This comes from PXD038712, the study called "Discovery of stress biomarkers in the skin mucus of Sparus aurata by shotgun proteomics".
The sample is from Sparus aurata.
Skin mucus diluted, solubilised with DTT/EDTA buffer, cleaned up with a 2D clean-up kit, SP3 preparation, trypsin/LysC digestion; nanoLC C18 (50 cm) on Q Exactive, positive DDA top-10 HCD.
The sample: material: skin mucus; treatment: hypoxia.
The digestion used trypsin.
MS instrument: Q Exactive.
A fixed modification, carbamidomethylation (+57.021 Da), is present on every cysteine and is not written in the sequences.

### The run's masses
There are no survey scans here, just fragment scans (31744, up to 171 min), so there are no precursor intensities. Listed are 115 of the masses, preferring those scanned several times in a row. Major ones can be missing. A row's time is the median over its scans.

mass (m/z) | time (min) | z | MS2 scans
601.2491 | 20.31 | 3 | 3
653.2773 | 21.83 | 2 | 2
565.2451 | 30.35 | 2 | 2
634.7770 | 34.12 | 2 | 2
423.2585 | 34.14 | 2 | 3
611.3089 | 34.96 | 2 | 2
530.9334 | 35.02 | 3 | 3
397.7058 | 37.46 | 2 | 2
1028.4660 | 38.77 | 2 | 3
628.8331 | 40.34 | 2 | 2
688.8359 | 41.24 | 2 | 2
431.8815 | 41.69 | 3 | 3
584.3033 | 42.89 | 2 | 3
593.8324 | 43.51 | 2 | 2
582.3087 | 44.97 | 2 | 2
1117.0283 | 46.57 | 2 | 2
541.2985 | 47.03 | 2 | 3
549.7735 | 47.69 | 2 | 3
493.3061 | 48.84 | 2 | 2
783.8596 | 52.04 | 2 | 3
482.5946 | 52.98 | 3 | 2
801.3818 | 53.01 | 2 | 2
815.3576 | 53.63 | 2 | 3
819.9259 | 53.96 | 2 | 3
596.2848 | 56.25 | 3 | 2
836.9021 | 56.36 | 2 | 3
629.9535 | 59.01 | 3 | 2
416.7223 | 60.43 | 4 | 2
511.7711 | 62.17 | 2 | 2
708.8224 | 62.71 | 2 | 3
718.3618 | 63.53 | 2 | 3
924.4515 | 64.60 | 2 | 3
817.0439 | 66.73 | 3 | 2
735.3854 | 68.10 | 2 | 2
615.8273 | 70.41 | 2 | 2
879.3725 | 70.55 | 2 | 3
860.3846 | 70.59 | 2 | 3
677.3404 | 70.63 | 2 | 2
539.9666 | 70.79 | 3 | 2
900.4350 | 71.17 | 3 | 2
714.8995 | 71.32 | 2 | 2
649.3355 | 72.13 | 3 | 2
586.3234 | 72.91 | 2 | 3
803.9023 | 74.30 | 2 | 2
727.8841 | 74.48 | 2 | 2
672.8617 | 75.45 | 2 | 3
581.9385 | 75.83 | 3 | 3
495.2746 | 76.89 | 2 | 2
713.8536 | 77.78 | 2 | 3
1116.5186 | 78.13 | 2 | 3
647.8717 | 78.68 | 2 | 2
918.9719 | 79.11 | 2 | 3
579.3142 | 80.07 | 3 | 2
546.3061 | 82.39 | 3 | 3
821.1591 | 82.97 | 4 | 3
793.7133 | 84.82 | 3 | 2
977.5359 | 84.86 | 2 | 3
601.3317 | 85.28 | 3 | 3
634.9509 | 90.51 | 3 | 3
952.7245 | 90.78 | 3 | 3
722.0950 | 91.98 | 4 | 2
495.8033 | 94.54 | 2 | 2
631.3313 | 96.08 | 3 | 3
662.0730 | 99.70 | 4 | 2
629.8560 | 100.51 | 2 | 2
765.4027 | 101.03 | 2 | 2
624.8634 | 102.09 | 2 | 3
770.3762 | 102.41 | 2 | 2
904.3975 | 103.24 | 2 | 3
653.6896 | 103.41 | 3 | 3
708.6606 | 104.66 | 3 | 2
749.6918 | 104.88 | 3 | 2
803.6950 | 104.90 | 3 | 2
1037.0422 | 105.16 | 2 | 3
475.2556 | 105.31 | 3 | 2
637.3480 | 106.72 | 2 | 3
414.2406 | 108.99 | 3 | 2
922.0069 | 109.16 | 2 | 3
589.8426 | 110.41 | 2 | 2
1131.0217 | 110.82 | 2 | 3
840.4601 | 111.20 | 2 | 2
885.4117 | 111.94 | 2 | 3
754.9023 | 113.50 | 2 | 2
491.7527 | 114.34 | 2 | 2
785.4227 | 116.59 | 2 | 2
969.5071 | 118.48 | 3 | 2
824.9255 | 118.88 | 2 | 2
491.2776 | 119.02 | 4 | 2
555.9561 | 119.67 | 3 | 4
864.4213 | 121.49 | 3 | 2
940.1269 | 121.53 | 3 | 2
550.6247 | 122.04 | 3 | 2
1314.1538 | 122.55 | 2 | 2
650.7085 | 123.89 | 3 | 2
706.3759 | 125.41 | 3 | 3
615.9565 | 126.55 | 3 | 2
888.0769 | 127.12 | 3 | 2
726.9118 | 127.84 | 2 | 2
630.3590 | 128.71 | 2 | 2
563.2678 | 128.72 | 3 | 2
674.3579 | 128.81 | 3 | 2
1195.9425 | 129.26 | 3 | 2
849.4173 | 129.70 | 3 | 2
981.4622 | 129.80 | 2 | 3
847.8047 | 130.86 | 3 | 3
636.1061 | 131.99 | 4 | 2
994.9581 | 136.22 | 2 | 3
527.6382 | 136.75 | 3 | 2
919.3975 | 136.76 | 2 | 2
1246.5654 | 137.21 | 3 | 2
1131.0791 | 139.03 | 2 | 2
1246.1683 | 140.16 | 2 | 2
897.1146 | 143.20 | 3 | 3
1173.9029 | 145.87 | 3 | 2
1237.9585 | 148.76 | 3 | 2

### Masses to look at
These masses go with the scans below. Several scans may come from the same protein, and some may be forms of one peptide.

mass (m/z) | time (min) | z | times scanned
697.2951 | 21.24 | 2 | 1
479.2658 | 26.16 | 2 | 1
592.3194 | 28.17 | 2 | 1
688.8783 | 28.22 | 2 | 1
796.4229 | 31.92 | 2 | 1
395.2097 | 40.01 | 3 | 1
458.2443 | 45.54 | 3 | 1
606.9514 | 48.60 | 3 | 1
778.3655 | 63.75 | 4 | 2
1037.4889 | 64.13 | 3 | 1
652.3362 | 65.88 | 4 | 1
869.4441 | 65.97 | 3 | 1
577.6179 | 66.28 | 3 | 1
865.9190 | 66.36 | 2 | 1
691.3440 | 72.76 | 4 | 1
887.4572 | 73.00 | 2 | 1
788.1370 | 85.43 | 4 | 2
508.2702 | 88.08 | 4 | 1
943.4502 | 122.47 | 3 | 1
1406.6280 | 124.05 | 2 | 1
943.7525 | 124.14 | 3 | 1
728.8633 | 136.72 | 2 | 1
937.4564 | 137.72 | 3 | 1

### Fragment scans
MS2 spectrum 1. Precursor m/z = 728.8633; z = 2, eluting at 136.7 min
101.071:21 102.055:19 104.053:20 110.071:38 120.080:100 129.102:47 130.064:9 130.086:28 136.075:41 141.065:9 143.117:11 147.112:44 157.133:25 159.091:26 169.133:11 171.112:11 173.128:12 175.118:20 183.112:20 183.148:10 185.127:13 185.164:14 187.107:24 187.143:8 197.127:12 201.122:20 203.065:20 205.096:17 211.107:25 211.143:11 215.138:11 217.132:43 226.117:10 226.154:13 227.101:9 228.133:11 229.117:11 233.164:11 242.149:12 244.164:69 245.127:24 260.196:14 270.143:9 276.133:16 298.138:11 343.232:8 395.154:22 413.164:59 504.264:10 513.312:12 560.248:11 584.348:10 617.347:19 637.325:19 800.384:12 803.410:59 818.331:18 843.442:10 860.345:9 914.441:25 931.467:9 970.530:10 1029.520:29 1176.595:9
Best hit: (pyro)-QVSDLQGELDELK, probability 99%
From: Kinectin 1 (KTN1, A0A671USY5)
Assignments: 101.071 [immonium Q]; 102.055 [immonium E]; 129.102 [y1-H2O]; 130.086 [y1-NH3]; 147.112 [y1]; 183.112 [a2]; 211.107 [b2]; 260.196 [y2]; 270.143 [a3]; 298.138 [b3]; 395.154 [b4-H2O]; 413.164 [b4]; 504.264 [y4]; 617.347 [y5]; 803.410 [y7]; 914.441 [y8-NH3]; 931.467 [y8]

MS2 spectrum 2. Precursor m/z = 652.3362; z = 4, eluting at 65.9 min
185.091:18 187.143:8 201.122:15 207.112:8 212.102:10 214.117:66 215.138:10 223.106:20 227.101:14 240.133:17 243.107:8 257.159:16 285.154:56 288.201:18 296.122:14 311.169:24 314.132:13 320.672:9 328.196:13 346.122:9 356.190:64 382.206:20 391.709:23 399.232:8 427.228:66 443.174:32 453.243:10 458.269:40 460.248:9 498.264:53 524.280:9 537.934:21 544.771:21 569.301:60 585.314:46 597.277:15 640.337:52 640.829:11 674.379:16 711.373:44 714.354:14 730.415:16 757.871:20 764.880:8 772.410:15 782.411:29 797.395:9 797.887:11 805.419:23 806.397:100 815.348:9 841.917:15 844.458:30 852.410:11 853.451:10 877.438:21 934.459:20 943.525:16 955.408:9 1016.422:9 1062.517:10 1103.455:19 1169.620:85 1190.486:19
Best hit: AAAAAAAAAAAAAAPSEEPEVNGSKPVSR, probability 99%
From: Kinectin 1 (KTN1, A0A671USY5)
Assignments: 185.091 [PS internal]; 214.117 [b3]; 227.101 [EP internal]; 240.133 [AAP internal]; 257.159 [a4]; 285.154 [b4]; 296.122 [PSE-H2O internal]; 311.169 [AAAP internal]; 314.132 [PSE internal]; 328.196 [y6-H2O++]; 346.122 [SEE internal]; 356.190 [b5]; 399.232 [a6]; 427.228 [b6]; 443.174 [PSEE internal]; 458.269 [y4]; 498.264 [b7]; 537.934 [y15+++]; 569.301 [b8]; 585.314 [y11++]; 640.337 [b9]; 640.829 [y12-H2O++]; 711.373 [b10]; 714.354 [y13++]; 730.415 [y7]; 757.871 [y14++]; 782.411 [b11]; 797.395 [y15-H2O++]; 797.887 [y15-NH3++]; 806.397 [y15++]; 841.917 [y16++]; 844.458 [y8]; 853.451 [b12]; 877.438 [y17++]; 943.525 [y9]; 1169.620 [y11]

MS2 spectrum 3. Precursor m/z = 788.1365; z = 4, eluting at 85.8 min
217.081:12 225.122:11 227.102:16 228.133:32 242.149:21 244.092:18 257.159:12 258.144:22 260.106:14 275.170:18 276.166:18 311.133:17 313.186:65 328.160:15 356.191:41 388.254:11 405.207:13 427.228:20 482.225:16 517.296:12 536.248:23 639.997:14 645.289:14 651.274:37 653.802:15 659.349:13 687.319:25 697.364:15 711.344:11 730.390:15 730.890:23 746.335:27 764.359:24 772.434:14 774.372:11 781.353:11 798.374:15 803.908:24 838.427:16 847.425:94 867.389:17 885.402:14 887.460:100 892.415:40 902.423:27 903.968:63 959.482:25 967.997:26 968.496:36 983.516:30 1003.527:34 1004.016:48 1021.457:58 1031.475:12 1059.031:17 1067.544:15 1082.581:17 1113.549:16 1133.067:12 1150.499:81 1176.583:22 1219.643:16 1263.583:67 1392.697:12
Best hit: NLQAQNESMQAQISSQATHVSHIEEIQK, probability 99%
From: Kinectin 1 (KTN1, A0A671USY5)
Assignments: 228.133 [b2]; 257.159 [y2-H2O]; 258.144 [y2-NH3]; 275.170 [y2]; 313.186 [LQA internal]; 328.160 [QAQ internal]; 356.191 [b3]; 388.254 [y3]; 427.228 [b4]; 517.296 [y4]; 781.353 [b7-NH3]; 798.374 [b7]; 803.908 [y14++]; 838.427 [y15-H2O++]; 847.425 [y15++]; 867.389 [b8-H2O]; 885.402 [b8]; 903.968 [y16++]; 959.482 [y17-NH3++]; 967.997 [y17++]; 968.496 [y17++ isotope]; 983.516 [y8]; 1059.031 [y19-NH3++]; 1067.544 [y19++]; 1082.581 [y9]; 1133.067 [y20++]; 1176.583 [y21++]; 1219.643 [y10]

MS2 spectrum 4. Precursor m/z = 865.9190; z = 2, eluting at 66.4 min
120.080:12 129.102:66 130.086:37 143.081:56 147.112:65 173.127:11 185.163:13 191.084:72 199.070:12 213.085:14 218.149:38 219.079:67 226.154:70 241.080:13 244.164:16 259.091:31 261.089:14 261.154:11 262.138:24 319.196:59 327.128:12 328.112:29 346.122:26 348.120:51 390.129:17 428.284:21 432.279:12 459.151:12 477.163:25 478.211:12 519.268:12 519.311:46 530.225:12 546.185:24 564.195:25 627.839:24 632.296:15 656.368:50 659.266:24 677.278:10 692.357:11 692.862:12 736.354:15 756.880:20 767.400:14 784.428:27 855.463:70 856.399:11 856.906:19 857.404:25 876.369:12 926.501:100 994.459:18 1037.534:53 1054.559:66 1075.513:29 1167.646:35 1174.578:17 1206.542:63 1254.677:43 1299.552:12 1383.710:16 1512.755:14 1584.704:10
Best hit: SMEESLQAAQHSITAK, probability 99%
From: Kinectin 1 (KTN1, A0A671USY5)
Assignments: 129.102 [y1-H2O]; 130.086 [y1-NH3]; 143.081 [AA internal]; 147.112 [y1]; 191.084 [a2]; 218.149 [y2]; 219.079 [b2]; 241.080 [EE-H2O internal]; 259.091 [EE internal]; 261.089 [ME internal]; 319.196 [y3]; 328.112 [EES-H2O internal]; 346.122 [EES internal]; 348.120 [b3]; 390.129 [MEE internal]; 432.279 [y4]; 459.151 [b4-H2O]; 477.163 [b4]; 519.268 [y10-NH3++]; 519.311 [y5]; 546.185 [b5-H2O]; 564.195 [b5]; 627.839 [y12++]; 656.368 [y6]; 659.266 [b6-H2O]; 677.278 [b6]; 692.357 [y13++]; 692.862 [y13++ isotope]; 756.880 [y14++]; 767.400 [y7-NH3]; 784.428 [y7]; 855.463 [y8]; 856.906 [prec-H2O++]; 857.404 [prec-NH3++]; 876.369 [b8]; 926.501 [y9]; 1037.534 [y10-NH3]; 1054.559 [y10]; 1167.646 [y11]; 1254.677 [y12]; 1299.552 [b12]; 1383.710 [y13]; 1512.755 [y14]

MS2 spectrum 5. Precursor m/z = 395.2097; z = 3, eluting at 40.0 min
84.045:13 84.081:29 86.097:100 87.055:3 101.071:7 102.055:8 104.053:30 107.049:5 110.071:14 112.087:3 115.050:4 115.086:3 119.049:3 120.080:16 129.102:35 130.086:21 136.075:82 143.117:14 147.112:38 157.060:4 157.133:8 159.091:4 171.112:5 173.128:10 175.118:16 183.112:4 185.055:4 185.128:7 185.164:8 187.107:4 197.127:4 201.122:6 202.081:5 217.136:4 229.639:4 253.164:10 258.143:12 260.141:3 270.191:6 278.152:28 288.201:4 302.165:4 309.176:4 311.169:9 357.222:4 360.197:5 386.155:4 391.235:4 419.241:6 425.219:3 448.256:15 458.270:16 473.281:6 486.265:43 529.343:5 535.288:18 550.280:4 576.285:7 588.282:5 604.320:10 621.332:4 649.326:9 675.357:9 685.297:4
Best hit: LRSEYSGLMK, probability 99%
From: Kinectin 1 (KTN1, A0A671USY5)
Assignments: 84.045 [immonium E-H2O]; 84.081 [immonium K-NH3]; 86.097 [immonium L/I]; 102.055 [immonium E]; 104.053 [immonium M]; 112.087 [immonium R-NH3]; 129.102 [y1-H2O]; 130.086 [y1-NH3]; 136.075 [immonium Y]; 143.117 [GL-CO internal]; 147.112 [y1]; 171.112 [GL internal]; 253.164 [b2-NH3]; 258.143 [SGL internal]; 260.141 [y2-H2O]; 270.191 [b2]; 278.152 [y2]; 357.222 [b3]; 391.235 [y3]; 448.256 [y4]; 458.270 [a4]; 486.265 [b4]; 535.288 [y5]; 621.332 [a5]; 649.326 [b5]

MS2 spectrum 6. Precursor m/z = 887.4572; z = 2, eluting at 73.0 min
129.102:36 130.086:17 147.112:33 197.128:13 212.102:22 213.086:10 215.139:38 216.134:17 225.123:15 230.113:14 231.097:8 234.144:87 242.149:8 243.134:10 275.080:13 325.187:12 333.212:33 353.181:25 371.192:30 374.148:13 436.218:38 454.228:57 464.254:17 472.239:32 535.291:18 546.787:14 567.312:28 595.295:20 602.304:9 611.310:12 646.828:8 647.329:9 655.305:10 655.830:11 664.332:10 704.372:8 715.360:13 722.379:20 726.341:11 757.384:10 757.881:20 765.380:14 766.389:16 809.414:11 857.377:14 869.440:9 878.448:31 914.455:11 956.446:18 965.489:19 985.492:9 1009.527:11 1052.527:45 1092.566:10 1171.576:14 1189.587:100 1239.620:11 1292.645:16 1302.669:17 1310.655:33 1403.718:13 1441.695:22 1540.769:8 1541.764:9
Best hit: EIQTIHSSLTEAMVSK, probability 99%
From: Kinectin 1 (KTN1, A0A671USY5)
Assignments: 129.102 [y1-H2O]; 130.086 [y1-NH3]; 147.112 [y1]; 212.102 [QT-H2O internal]; 213.086 [TE-H2O internal]; 215.139 [a2]; 216.134 [y2-H2O]; 225.123 [b2-H2O]; 230.113 [QT internal]; 231.097 [TE internal]; 234.144 [y2]; 242.149 [IQ internal]; 243.134 [b2]; 333.212 [y3]; 353.181 [b3-H2O]; 371.192 [b3]; 454.228 [b4-H2O]; 464.254 [y4]; 472.239 [b4]; 535.291 [y5]; 546.787 [b10-H2O++]; 567.312 [b5-H2O]; 595.295 [y11++]; 611.310 [b11-H2O++]; 646.828 [b12-H2O++]; 647.329 [b12-H2O++ isotope]; 655.830 [b12++]; 664.332 [y6]; 704.372 [b6-H2O]; 722.379 [b6]; 757.384 [y14-H2O++]; 757.881 [y14-NH3++]; 765.380 [y7]; 766.389 [y14++]; 809.414 [b7]; 965.489 [y9]; 1009.527 [b9]; 1052.527 [y10]; 1092.566 [b10-H2O]; 1171.576 [y11-H2O]; 1189.587 [y11]; 1239.620 [b11]; 1292.645 [b12-H2O]; 1302.669 [y12]; 1310.655 [b12]; 1403.718 [y13]; 1441.695 [b13]; 1540.769 [b14]; 1541.764 [b14 isotope]

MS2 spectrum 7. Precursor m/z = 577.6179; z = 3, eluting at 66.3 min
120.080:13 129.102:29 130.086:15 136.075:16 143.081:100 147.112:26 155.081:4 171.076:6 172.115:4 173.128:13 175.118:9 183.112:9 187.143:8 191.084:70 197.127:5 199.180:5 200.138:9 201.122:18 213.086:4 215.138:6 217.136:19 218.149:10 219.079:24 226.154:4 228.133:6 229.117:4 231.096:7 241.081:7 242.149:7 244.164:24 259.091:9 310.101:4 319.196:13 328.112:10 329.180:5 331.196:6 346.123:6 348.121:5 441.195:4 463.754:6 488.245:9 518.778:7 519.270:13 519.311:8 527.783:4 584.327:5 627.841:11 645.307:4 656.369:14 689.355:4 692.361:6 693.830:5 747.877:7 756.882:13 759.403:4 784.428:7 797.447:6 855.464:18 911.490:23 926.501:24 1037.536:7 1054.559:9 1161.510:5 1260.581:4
Same neutral mass as scan 4, at another charge and at about the same time. The peaks in common include scan 4's y6, y7, y8, y9, y10, y12++, y13++ and y14++.
Best hit: SMEESLQAAQHSITAK, probability 99%
From: Kinectin 1 (KTN1, A0A671USY5)
Assignments: 129.102 [y1-H2O]; 130.086 [y1-NH3]; 143.081 [AA internal]; 147.112 [y1]; 187.143 [IT-CO internal]; 191.084 [a2]; 197.127 [IT-H2O internal]; 200.138 [y2-H2O]; 201.122 [y2-NH3]; 215.138 [IT internal]; 218.149 [y2]; 219.079 [b2]; 231.096 [EE-CO internal]; 241.081 [EE-H2O internal]; 242.149 [LQ internal]; 259.091 [EE internal]; 319.196 [y3]; 328.112 [EES-H2O internal]; 329.180 [SLQ internal]; 346.123 [EES internal]; 348.121 [b3]; 463.754 [y9++]; 518.778 [y10-H2O++]; 519.270 [y10-NH3++]; 519.311 [y5]; 527.783 [y10++]; 584.327 [y11++]; 627.841 [y12++]; 656.369 [y6]; 692.361 [y13++]; 747.877 [y14-H2O++]; 756.882 [y14++]; 784.428 [y7]; 855.464 [y8]; 926.501 [y9]; 1037.536 [y10-NH3]; 1054.559 [y10]

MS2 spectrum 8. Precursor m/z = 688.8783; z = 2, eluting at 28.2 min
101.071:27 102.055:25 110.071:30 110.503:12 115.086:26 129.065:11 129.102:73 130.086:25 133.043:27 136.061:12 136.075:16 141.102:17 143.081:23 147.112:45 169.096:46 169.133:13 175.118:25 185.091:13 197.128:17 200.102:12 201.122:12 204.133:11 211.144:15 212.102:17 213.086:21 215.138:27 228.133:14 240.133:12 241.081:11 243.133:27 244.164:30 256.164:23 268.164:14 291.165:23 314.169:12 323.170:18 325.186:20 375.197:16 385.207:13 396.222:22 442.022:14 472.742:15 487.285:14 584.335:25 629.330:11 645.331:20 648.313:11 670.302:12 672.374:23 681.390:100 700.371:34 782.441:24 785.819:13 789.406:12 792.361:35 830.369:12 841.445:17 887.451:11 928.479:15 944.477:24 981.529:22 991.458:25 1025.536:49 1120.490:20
Best hit: APVQAQTPPPVSGK, probability 99%
From: Kinectin 1 (KTN1, A0A671USY5)
Assignments: 101.071 [immonium Q]; 129.102 [y1-H2O]; 130.086 [y1-NH3]; 141.102 [a2]; 147.112 [y1]; 169.096 [b2]; 204.133 [y2]; 268.164 [b3]; 291.165 [y3]; 325.186 [PVQ internal]; 396.222 [b4]; 487.285 [y5]; 584.335 [y6]; 681.390 [y7]; 782.441 [y8]; 981.529 [y10]

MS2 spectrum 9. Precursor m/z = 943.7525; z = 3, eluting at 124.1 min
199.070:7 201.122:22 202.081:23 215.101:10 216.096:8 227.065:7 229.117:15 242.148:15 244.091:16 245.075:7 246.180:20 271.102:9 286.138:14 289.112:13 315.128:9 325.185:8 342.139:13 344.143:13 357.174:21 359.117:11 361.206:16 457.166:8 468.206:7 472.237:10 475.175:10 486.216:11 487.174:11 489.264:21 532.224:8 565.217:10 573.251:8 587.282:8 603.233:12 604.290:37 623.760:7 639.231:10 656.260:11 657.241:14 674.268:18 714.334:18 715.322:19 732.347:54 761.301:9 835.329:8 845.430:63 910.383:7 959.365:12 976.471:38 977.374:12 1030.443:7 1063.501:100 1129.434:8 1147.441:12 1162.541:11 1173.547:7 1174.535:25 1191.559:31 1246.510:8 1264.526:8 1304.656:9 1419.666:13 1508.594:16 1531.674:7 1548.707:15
Best hit: SNSADQASSESTVEDLQSM(ox)IQDQDVK selected as M+1, probability 98%
From: Kinectin 1 (KTN1, A0A671USY5)
Assignments: 201.122 [TV internal]; 202.081 [b2]; 215.101 [DV internal]; 216.096 [QS internal]; 227.065 [ED-H2O internal]; 229.117 [VE internal]; 242.148 [LQ internal]; 244.091 [DQ internal]; 245.075 [ED internal]; 246.180 [y2]; 271.102 [b3-H2O]; 289.112 [b3]; 315.128 [ADQ internal]; 342.139 [b4-H2O]; 344.143 [VED internal]; 357.174 [DLQ internal]; 359.117 [DQD internal]; 361.206 [y3]; 457.166 [b5-H2O]; 472.237 [y4-NH3]; 475.175 [b5]; 486.216 [EDLQ internal]; 487.174 [QDQD internal]; 489.264 [y4]; 603.233 [b6]; 604.290 [y5]; 656.260 [b7-H2O]; 657.241 [b7-NH3]; 674.268 [b7]; 714.334 [y6-H2O]; 715.322 [y6-NH3]; 732.347 [y6]; 761.301 [b8]; 845.430 [y7]; 959.365 [b10-H2O]; 977.374 [b10]; 1147.441 [b12-H2O]; 1246.510 [b13-H2O]; 1264.526 [b13]; 1508.594 [b15]

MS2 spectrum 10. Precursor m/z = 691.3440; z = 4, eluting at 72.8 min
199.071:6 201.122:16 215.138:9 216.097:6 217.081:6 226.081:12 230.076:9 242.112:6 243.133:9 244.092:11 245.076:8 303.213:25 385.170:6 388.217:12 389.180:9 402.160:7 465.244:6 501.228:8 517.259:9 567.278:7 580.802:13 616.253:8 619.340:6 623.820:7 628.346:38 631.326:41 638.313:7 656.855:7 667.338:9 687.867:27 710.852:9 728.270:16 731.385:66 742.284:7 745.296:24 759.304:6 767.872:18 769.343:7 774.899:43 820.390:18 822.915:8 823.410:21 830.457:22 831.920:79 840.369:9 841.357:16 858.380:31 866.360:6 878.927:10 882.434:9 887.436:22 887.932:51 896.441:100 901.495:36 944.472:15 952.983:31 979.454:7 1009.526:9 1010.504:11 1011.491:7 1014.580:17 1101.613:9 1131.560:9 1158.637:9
Best hit: VTDNADELIENSSLTSQREEIDRK, probability 99%
From: Kinectin 1 (KTN1, A0A671USY5)
Assignments: 199.071 [TD-H2O internal]; 201.122 [b2]; 215.138 [LT internal]; 216.097 [SQ internal]; 217.081 [TD internal]; 226.081 [EN-H2O internal]; 230.076 [DN internal]; 243.133 [EL internal]; 244.092 [EN internal]; 245.076 [DE internal]; 303.213 [y2]; 402.160 [TDNA internal]; 501.228 [b5]; 580.802 [y9++]; 616.253 [b6]; 631.326 [y10++]; 687.867 [y11++]; 728.270 [b7-NH3]; 731.385 [y12++]; 745.296 [b7]; 774.899 [y13++]; 822.915 [y14-H2O++]; 823.410 [y14-NH3++]; 831.920 [y14++]; 840.369 [b8-H2O]; 841.357 [b8-NH3]; 858.380 [b8]; 887.436 [y15-H2O++]; 887.932 [y15-NH3++]; 896.441 [y15++]; 944.472 [y16-NH3++]; 952.983 [y16++]; 1009.526 [y17++]; 1131.560 [y19++]

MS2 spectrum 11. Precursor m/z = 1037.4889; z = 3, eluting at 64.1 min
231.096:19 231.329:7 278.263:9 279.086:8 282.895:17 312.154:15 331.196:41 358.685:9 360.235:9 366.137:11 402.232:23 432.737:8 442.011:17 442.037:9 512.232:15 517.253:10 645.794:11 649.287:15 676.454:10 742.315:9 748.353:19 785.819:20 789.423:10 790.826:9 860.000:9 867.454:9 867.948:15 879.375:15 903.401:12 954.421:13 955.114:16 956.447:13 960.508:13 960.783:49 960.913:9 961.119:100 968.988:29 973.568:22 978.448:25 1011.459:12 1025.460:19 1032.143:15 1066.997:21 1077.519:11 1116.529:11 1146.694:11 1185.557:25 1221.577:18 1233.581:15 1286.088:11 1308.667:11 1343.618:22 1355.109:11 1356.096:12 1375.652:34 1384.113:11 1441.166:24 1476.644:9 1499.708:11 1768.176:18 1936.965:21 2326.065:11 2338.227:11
Best hit: TEPVDEAHVLVDSTAAANHQAAHNDDAPSK, probability 90%
From: Kinectin 1 (KTN1, A0A671USY5)
Assignments: 231.096 [b2]; 312.154 [PVD internal]; 331.196 [y3]; 402.232 [y4]; 512.232 [PVDEA internal]; 517.253 [y5]; 645.794 [y12++]; 649.287 [PVDEAH internal]; 742.315 [b7]; 879.375 [b8]; 903.401 [y18++]; 954.421 [y9]; 960.783 [y28+++]; 960.913 [y19++]; 961.119 [y28+++ isotope]; 978.448 [b9]; 1025.460 [y10]; 1066.997 [y21++]; 1116.529 [y22++]; 1355.109 [b26++]

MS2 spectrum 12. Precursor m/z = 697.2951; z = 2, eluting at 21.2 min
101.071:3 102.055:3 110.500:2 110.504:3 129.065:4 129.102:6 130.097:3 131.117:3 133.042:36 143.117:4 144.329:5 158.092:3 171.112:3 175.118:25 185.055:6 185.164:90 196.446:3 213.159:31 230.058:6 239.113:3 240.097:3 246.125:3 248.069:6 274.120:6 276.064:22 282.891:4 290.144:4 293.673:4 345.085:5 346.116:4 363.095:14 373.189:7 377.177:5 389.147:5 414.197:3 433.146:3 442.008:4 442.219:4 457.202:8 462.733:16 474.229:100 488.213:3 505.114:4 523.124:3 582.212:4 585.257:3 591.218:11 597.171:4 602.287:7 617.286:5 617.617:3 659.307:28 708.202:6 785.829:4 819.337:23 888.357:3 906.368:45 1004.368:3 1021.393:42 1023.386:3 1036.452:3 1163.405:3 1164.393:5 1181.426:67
Best hit: VICDSCGQPSDR, probability 99%
From: Lamin A (LMNA, A0A671W445)
Assignments: 101.071 [immonium Q]; 133.042 [immonium C(cam)]; 158.092 [y1-NH3]; 175.118 [y1]; 185.164 [a2]; 213.159 [b2]; 230.058 [SC-H2O internal]; 246.125 [IC-CO internal]; 248.069 [SC internal]; 274.120 [IC internal]; 276.064 [CD internal]; 290.144 [y2]; 345.085 [CDS-H2O internal]; 346.116 [CGQ internal]; 363.095 [CDS internal]; 373.189 [b3]; 377.177 [y3]; 389.147 [ICD internal]; 433.146 [SCGQ internal]; 457.202 [y4-NH3]; 474.229 [y4]; 488.213 [b4]; 523.124 [CDSC internal]; 582.212 [y10-H2O++]; 585.257 [y5-NH3]; 591.218 [y10++]; 602.287 [y5]; 659.307 [y6]; 819.337 [y7]; 888.357 [y8-H2O]; 906.368 [y8]; 1004.368 [y9-NH3]; 1021.393 [y9]; 1163.405 [y10-H2O]; 1164.393 [y10-NH3]; 1181.426 [y10]

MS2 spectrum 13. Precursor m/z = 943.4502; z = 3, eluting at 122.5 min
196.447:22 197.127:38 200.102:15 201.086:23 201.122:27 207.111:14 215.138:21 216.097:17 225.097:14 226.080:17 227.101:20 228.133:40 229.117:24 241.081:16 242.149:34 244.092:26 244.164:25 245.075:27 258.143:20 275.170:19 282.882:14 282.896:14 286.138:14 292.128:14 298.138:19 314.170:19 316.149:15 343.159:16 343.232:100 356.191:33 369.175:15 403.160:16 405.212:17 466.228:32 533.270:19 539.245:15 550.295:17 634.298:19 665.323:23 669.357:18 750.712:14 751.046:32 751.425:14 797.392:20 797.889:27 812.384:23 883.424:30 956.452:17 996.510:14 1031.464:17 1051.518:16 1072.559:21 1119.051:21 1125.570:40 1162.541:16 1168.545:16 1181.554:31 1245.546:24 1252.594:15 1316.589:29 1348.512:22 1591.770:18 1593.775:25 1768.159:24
Best hit: AEIQNLQAQISDQAASQM(ox)AFDQFQK selected as M+2, probability 85%; AEIQNLQAQISDQ(deam)AASQM(ox)AFDQFQK selected as M+1, probability 5%
From: Kinectin 1 (KTN1, A0A671USY5)
Assignments, assuming the first: 201.086 [b2]; 258.143 [y2-NH3]; 275.170 [y2]; 298.138 [ISD-H2O internal]; 314.170 [b3]; 316.149 [ISD internal]; 356.191 [IQN internal]; 405.212 [y3-NH3]; 533.270 [y4-NH3]; 539.245 [b5-NH3]; 550.295 [y4]; 665.323 [y5]; 669.357 [b6]; 812.384 [y6]; 883.424 [y7]; 996.510 [b9]; 1181.554 [y10-CH4SO]; 1245.546 [y10]; 1252.594 [y11-CH4SO]; 1316.589 [y11]

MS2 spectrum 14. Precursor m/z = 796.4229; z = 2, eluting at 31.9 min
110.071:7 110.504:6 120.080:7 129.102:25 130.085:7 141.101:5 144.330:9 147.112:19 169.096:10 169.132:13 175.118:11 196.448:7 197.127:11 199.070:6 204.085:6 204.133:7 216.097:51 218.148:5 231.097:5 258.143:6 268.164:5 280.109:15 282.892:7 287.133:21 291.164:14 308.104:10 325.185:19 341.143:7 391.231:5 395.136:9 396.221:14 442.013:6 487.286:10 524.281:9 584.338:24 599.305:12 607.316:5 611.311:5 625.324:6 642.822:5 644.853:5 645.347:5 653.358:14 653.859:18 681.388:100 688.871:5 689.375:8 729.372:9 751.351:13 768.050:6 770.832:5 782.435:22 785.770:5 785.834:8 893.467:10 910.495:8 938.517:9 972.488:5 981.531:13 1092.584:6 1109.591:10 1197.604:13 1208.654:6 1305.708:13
Compared with scan 8, the neutral mass is about 215.09 Da heavier. The peaks in common include scan 8's y1, y2, y3, y5, y6, y7, y8 and y10. Shifted by that mass: scan 8's b4 to 611.311 (b6 here).
Best hit: SQAPVQAQTPPPVSGK, probability 99%
From: Kinectin 1 (KTN1, A0A671USY5)
Assignments: 129.102 [y1-H2O]; 130.085 [y1-NH3]; 141.101 [AP-CO internal]; 147.112 [y1]; 169.096 [AP internal]; 169.132 [PV-CO internal]; 197.127 [PV internal]; 199.070 [b2-NH3]; 204.133 [y2]; 216.097 [b2]; 268.164 [APV internal]; 287.133 [b3]; 291.164 [y3]; 325.185 [PVQ internal]; 391.231 [PPPV internal]; 396.221 [QAPV internal]; 487.286 [y5]; 524.281 [PVQAQ internal]; 584.338 [y6]; 611.311 [b6]; 625.324 [PVQAQT internal]; 653.358 [y13++]; 653.859 [y13++ isotope]; 681.388 [y7]; 688.871 [y14++]; 782.435 [y8]; 893.467 [y9-NH3]; 910.495 [y9]; 981.531 [y10]; 1109.591 [y11]; 1208.654 [y12]; 1305.708 [y13]

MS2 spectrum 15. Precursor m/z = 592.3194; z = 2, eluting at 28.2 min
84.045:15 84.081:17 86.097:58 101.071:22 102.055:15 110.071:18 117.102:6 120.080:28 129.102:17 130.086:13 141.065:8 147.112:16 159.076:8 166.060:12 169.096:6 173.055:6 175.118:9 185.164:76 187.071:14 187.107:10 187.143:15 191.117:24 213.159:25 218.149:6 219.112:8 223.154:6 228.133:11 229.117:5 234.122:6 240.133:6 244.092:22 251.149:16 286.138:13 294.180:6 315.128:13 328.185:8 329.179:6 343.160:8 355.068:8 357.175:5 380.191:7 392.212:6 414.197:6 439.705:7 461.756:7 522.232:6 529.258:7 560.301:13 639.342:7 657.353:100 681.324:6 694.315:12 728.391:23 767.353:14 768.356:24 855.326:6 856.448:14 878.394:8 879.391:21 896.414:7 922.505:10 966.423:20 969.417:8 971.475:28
Best hit: VLDGAAPPATSGK, probability 99%
From: Kinectin 1 (KTN1, A0A671USY5)
Assignments: 84.081 [immonium K-NH3]; 86.097 [immonium L/I]; 129.102 [y1-H2O]; 130.086 [y1-NH3]; 147.112 [y1]; 169.096 [AP internal]; 173.055 [DG internal]; 185.164 [a2]; 187.107 [y2-NH3]; 213.159 [b2]; 229.117 [LD internal]; 240.133 [AAP internal]; 244.092 [DGA internal]; 286.138 [LDG internal]; 315.128 [DGAA internal]; 328.185 [b3]; 329.179 [y7++]; 357.175 [LDGA internal]; 392.212 [y4]; 414.197 [PATSG internal]; 560.301 [y6]; 639.342 [y7-H2O]; 657.353 [y7]; 728.391 [y8]; 856.448 [y10]; 971.475 [y11]

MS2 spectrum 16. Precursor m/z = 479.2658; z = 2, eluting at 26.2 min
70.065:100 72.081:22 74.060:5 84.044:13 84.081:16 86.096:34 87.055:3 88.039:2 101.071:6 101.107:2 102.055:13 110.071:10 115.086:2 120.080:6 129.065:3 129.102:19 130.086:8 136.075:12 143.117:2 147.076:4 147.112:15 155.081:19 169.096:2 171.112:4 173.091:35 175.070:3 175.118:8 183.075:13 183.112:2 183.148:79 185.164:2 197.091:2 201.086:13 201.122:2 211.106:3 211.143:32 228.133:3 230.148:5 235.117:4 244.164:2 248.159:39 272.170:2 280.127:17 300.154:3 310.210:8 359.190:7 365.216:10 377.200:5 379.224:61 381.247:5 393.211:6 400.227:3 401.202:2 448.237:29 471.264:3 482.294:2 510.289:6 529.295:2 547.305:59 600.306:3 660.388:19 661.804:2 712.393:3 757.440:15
Best hit: EAPIVAETK, probability 99%
From: Kinectin 1 (KTN1, A0A671USY5)
Assignments: 70.065 [immonium P]; 72.081 [immonium V]; 74.060 [immonium T]; 84.044 [immonium E-H2O]; 84.081 [immonium K-NH3]; 86.096 [immonium L/I]; 101.107 [immonium K]; 102.055 [a1]; 129.102 [y1-H2O]; 130.086 [y1-NH3]; 143.117 [VA-CO internal]; 147.112 [y1]; 169.096 [AP internal]; 171.112 [VA internal]; 173.091 [a2]; 183.075 [b2-H2O]; 183.148 [PI-CO internal]; 201.086 [b2]; 211.143 [PI internal]; 230.148 [y2-H2O]; 248.159 [y2]; 280.127 [b3-H2O]; 300.154 [VAE internal]; 310.210 [PIV internal]; 359.190 [y3-H2O]; 377.200 [y3]; 379.224 [y7++]; 381.247 [APIV internal]; 393.211 [b4-H2O]; 401.202 [VAET internal]; 448.237 [y4]; 482.294 [a5]; 510.289 [b5]; 529.295 [y5-H2O]; 547.305 [y5]; 660.388 [y6]; 757.440 [y7]

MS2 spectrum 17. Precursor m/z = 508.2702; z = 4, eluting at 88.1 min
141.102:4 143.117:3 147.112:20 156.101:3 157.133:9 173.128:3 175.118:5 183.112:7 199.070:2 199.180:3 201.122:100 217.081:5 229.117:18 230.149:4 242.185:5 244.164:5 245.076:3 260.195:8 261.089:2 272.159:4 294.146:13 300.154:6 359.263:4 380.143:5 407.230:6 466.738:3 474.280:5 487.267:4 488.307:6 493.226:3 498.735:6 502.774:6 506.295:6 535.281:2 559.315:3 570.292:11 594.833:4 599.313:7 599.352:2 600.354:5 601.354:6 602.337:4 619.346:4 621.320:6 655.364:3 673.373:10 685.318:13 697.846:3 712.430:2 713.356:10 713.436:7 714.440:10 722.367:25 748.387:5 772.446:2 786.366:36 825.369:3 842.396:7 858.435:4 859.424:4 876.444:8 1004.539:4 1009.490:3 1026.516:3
Best hit: ALREENEALKQEMEVIK, probability 99%
From: Kinectin 1 (KTN1, A0A671USY5)
Assignments: 147.112 [y1]; 157.133 [a2]; 242.185 [y2-H2O]; 260.195 [y2]; 359.263 [y3]; 488.307 [y4]; 502.774 [y8++]; 559.315 [y9++]; 594.833 [y10++]; 599.313 [b5]; 619.346 [y5]; 697.846 [b12-NH3++]; 713.356 [b6]; 748.387 [y6]; 825.369 [b7-NH3]; 842.396 [b7]; 858.435 [y7-H2O]; 859.424 [y7-NH3]; 876.444 [y7]; 1004.539 [y8]; 1009.490 [b9-NH3]; 1026.516 [b9]

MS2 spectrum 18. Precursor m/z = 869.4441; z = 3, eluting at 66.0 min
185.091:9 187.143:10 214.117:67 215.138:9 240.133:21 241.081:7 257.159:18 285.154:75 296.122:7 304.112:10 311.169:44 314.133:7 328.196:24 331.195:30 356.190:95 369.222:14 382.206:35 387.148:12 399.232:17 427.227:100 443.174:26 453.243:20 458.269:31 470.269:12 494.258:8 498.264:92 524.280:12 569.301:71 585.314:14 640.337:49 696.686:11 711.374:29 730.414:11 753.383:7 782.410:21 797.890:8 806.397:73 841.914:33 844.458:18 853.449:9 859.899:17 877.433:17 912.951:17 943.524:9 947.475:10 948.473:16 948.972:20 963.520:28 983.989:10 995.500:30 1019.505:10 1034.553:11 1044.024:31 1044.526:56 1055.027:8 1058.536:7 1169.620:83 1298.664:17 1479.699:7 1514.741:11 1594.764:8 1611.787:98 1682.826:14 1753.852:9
The same neutral mass as scan 2, in a different charge state and at about the same time. The peaks in common include scan 2's y7, y8, y9, y11, y11++, y15++, y16++ and y17++.
Best hit: AAAAAAAAAAAAAAPSEEPEVNGSKPVSR, probability 99%
From: Kinectin 1 (KTN1, A0A671USY5)
Assignments: 185.091 [PS internal]; 214.117 [b3]; 240.133 [AAP internal]; 257.159 [a4]; 285.154 [b4]; 296.122 [PSE-H2O internal]; 311.169 [AAAP internal]; 314.133 [PSE internal]; 328.196 [y6-H2O++]; 356.190 [b5]; 399.232 [a6]; 427.227 [b6]; 443.174 [PSEE internal]; 458.269 [y4]; 470.269 [a7]; 498.264 [b7]; 569.301 [b8]; 585.314 [y11++]; 640.337 [b9]; 711.374 [b10]; 730.414 [y7]; 782.410 [b11]; 797.890 [y15-NH3++]; 806.397 [y15++]; 841.914 [y16++]; 844.458 [y8]; 853.449 [b12]; 877.433 [y17++]; 912.951 [y18++]; 943.524 [y9]; 948.473 [y19++]; 948.972 [y19++ isotope]; 983.989 [y20++]; 1019.505 [y21++]; 1055.027 [y22++]; 1169.620 [y11]; 1298.664 [y12]; 1514.741 [y14]; 1594.764 [y15-NH3]; 1611.787 [y15]; 1682.826 [y16]; 1753.852 [y17]

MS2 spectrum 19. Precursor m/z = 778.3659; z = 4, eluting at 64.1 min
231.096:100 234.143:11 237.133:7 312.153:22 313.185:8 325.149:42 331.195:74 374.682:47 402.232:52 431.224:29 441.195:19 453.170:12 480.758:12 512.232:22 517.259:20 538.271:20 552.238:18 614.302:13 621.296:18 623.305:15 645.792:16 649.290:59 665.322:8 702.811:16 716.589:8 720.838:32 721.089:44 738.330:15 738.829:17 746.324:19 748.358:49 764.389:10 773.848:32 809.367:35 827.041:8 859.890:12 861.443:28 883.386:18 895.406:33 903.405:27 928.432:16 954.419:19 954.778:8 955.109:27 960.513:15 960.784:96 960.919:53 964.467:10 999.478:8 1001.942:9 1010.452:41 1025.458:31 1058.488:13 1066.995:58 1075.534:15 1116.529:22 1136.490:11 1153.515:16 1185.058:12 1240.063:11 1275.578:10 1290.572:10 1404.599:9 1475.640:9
The same neutral mass as scan 11, at another charge and at about the same time. Shared peaks include scan 11's y9, y10, y12++, y18++, y19++, y21++, y22++ and y28+++.
Best hit: TEPVDEAHVLVDSTAAANHQAAHNDDAPSK, probability 99%
From: Kinectin 1 (KTN1, A0A671USY5)
Assignments: 231.096 [b2]; 234.143 [y2]; 237.133 [HV internal]; 312.153 [PVD internal]; 313.185 [y3-H2O]; 331.195 [y3]; 402.232 [y4]; 441.195 [EPVD internal]; 453.170 [DEAH internal]; 512.232 [PVDEA internal]; 517.259 [y5]; 645.792 [y12++]; 649.290 [PVDEAH internal]; 702.811 [y13++]; 720.838 [y28++++]; 721.089 [y28++++ isotope]; 738.330 [y14++]; 738.829 [y14++ isotope]; 746.324 [y7]; 773.848 [y15++]; 809.367 [y16++]; 859.890 [y17++]; 883.386 [y8]; 895.406 [y26+++]; 903.405 [y18++]; 928.432 [y27+++]; 954.419 [y9]; 960.784 [y28+++]; 960.919 [y19++]; 1001.942 [y20-NH3++]; 1010.452 [y20++]; 1025.458 [y10]; 1058.488 [y21-NH3++]; 1066.995 [y21++]; 1116.529 [y22++]; 1136.490 [y11-NH3]; 1153.515 [y11]; 1185.058 [y23++]; 1290.572 [y12]; 1475.640 [y14]

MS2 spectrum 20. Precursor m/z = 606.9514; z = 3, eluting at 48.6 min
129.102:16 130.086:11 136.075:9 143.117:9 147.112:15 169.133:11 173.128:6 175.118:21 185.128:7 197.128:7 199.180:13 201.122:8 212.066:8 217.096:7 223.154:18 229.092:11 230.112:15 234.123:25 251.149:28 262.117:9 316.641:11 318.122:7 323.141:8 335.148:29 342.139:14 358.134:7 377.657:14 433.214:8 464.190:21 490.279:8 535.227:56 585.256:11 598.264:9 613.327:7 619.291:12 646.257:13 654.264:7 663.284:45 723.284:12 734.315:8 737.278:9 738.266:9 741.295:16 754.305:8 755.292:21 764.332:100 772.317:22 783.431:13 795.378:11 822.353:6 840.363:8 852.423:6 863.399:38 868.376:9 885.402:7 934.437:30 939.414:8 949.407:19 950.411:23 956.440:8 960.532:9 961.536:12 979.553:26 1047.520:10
Best hit: NNENQTALAVTQAECR, probability 99%
From: Kinectin 1 (KTN1, A0A671USY5)
Assignments: 173.128 [VT-CO internal]; 175.118 [y1]; 185.128 [AL internal]; 201.122 [VT internal]; 212.066 [b2-NH3]; 229.092 [b2]; 230.112 [QT internal]; 318.122 [y2-NH3]; 323.141 [y5-H2O++]; 335.148 [y2]; 358.134 [b3]; 464.190 [y3]; 535.227 [y4]; 646.257 [y5-NH3]; 663.284 [y5]; 754.305 [b7-H2O]; 755.292 [b7-NH3]; 764.332 [y6]; 772.317 [b7]; 863.399 [y7]; 868.376 [b8-NH3]; 885.402 [b8]; 934.437 [y8]; 939.414 [b9-NH3]; 956.440 [b9]; 1047.520 [y9]
Likely also present: NFSQDWSNGR, 2+, precursor 605.77. Ions: 262.117 [b2]; 433.214 [y4]; 619.291 [y5]; 734.315 [y6]; 949.407 [y8]

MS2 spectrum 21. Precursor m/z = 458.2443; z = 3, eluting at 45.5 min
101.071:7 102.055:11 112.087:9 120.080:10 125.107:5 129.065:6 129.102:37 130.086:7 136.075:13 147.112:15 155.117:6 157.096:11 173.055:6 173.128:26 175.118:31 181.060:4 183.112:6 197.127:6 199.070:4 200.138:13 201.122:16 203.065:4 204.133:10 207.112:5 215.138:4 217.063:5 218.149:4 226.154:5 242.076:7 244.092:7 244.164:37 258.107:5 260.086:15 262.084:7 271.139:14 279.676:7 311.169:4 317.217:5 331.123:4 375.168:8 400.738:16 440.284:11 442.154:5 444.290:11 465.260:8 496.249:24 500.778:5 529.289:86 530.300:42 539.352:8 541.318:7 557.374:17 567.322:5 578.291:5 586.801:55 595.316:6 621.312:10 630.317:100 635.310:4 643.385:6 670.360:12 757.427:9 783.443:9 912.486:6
Best hit: LSDGAELENLRR, probability 99%
From: Kinectin 1 (KTN1, A0A671USY5)
Assignments: 101.071 [GA-CO internal]; 102.055 [immonium E]; 112.087 [immonium R-NH3]; 129.065 [GA internal]; 173.055 [DG internal]; 173.128 [a2]; 175.118 [y1]; 183.112 [b2-H2O]; 201.122 [b2]; 203.065 [SD internal]; 242.076 [SDG-H2O internal]; 244.092 [EN internal]; 258.107 [GAE internal]; 260.086 [SDG internal]; 279.676 [y4++]; 331.123 [SDGA internal]; 400.738 [y6++]; 465.260 [y7++]; 500.778 [y8++]; 529.289 [y9++]; 541.318 [y4-NH3]; 578.291 [y10-NH3++]; 586.801 [y10++]; 621.312 [y11-H2O++]; 630.317 [y11++]; 670.360 [y5-NH3]; 783.443 [y6-NH3]; 912.486 [y7-NH3]

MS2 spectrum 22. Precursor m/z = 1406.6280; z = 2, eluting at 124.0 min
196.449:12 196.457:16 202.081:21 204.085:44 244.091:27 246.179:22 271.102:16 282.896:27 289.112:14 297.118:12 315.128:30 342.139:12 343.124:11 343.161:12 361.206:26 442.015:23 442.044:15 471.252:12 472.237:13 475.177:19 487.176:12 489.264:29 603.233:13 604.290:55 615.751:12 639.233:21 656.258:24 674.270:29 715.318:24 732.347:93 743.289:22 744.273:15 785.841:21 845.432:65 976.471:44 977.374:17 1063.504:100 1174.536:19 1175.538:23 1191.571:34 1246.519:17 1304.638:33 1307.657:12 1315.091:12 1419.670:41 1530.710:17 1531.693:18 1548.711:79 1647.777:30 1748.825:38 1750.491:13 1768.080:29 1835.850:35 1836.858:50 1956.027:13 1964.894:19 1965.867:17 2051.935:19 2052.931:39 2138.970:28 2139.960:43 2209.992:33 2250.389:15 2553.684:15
Best hit: SNSADQASSESTVEDLQSMIQDQDVK, probability 99%
From: Kinectin 1 (KTN1, A0A671USY5)
Assignments: 202.081 [b2]; 244.091 [DQ internal]; 246.179 [y2]; 271.102 [b3-H2O]; 289.112 [b3]; 315.128 [ADQ internal]; 342.139 [b4-H2O]; 343.124 [b4-NH3]; 343.161 [QDV internal]; 361.206 [y3]; 471.252 [y4-H2O]; 472.237 [y4-NH3]; 475.177 [b5]; 487.176 [QDQD internal]; 489.264 [y4]; 603.233 [b6]; 604.290 [y5]; 656.258 [b7-H2O]; 674.270 [b7]; 715.318 [y6-NH3]; 732.347 [y6]; 743.289 [b8-H2O]; 744.273 [b8-NH3]; 845.432 [y7]; 976.471 [y8]; 977.374 [b10]; 1063.504 [y9]; 1174.536 [y10-NH3]; 1175.538 [y10-NH3 isotope]; 1191.571 [y10]; 1246.519 [b13-H2O]; 1304.638 [y11]; 1419.670 [y12]; 1530.710 [y13-H2O]; 1531.693 [y13-NH3]; 1548.711 [y13]; 1647.777 [y14]; 1748.825 [y15]; 1835.850 [y16]; 1836.858 [y16 isotope]; 1964.894 [y17]; 2051.935 [y18]; 2052.931 [y18 isotope]; 2138.970 [y19]; 2139.960 [y19 isotope]; 2209.992 [y20]

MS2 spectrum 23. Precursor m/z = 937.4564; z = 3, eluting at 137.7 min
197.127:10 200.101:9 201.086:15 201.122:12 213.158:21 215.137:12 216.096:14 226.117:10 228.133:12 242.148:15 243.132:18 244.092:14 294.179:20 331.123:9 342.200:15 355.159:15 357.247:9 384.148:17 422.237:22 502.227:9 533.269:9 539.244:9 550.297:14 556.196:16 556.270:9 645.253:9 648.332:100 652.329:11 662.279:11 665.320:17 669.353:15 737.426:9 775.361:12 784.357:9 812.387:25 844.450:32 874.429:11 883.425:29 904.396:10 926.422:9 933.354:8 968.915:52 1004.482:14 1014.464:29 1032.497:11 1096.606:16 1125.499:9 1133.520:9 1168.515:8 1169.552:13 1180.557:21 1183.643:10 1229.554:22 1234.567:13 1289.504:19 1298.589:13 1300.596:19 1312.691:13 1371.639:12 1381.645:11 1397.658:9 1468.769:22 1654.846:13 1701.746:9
Best hit: AEIQNLQAQISDQAASQMAFDQFQK, probability 98%
From: Kinectin 1 (KTN1, A0A671USY5)
Assignments: 201.086 [b2]; 331.123 [SDQ internal]; 422.237 [y3]; 533.269 [y4-NH3]; 539.244 [b5-NH3]; 550.297 [y4]; 556.270 [b5]; 652.329 [b6-NH3]; 665.320 [y5]; 669.353 [b6]; 812.387 [y6]; 883.425 [y7]; 1014.464 [y8]; 1125.499 [y9-NH3]; 1229.554 [y10]; 1300.596 [y11]; 1371.639 [y12]; 1701.746 [y15]

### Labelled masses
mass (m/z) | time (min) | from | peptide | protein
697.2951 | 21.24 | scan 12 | VICDSCGQPSDR | LMNA
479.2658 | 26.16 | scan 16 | EAPIVAETK | KTN1
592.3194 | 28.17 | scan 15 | VLDGAAPPATSGK | KTN1
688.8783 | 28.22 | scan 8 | APVQAQTPPPVSGK | KTN1
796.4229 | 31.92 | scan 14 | SQAPVQAQTPPPVSGK | KTN1
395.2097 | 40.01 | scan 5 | LRSEYSGLMK | KTN1
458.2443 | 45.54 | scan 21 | LSDGAELENLRR | KTN1
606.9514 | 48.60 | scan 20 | NNENQTALAVTQAECR | KTN1
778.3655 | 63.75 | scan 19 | TEPVDEAHVLVDSTAAANHQAAHNDDAPSK | KTN1
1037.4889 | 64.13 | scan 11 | TEPVDEAHVLVDSTAAANHQAAHNDDAPSK | KTN1
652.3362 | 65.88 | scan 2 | AAAAAAAAAAAAAAPSEEPEVNGSKPVSR | KTN1
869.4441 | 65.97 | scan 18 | AAAAAAAAAAAAAAPSEEPEVNGSKPVSR | KTN1
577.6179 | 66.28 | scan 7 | SMEESLQAAQHSITAK | KTN1
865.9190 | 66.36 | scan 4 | SMEESLQAAQHSITAK | KTN1
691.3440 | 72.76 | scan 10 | VTDNADELIENSSLTSQREEIDRK | KTN1
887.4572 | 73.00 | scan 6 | EIQTIHSSLTEAMVSK | KTN1
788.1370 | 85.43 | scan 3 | NLQAQNESMQAQISSQATHVSHIEEIQK | KTN1
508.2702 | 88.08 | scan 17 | ALREENEALKQEMEVIK | KTN1
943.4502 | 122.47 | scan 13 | AEIQNLQAQISDQAASQM(ox)AFDQFQK selected as M+2 | KTN1
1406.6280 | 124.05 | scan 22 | SNSADQASSESTVEDLQSMIQDQDVK | KTN1
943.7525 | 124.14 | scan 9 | SNSADQASSESTVEDLQSM(ox)IQDQDVK selected as M+1 | KTN1
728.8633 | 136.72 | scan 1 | (pyro)-QVSDLQGELDELK | KTN1
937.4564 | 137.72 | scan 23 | AEIQNLQAQISDQAASQMAFDQFQK | KTN1

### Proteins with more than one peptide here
- Scans 1, 2, 3, 4, 5, 6, 7, 8, 9, 10, 11, 13, 14, 15, 16, 17, 18, 19, 20, 21, 22 and 23: 17 peptides of Kinectin 1 (KTN1, A0A671USY5). These scans cover residues 147-175, 203-218, 249-270, 280-309, 491-500, 582-597, 633-660, 702-726, 758-800, 803-818, 914-926, 936-951, 1072-1083 and 1179-1202 of its 1242 residues.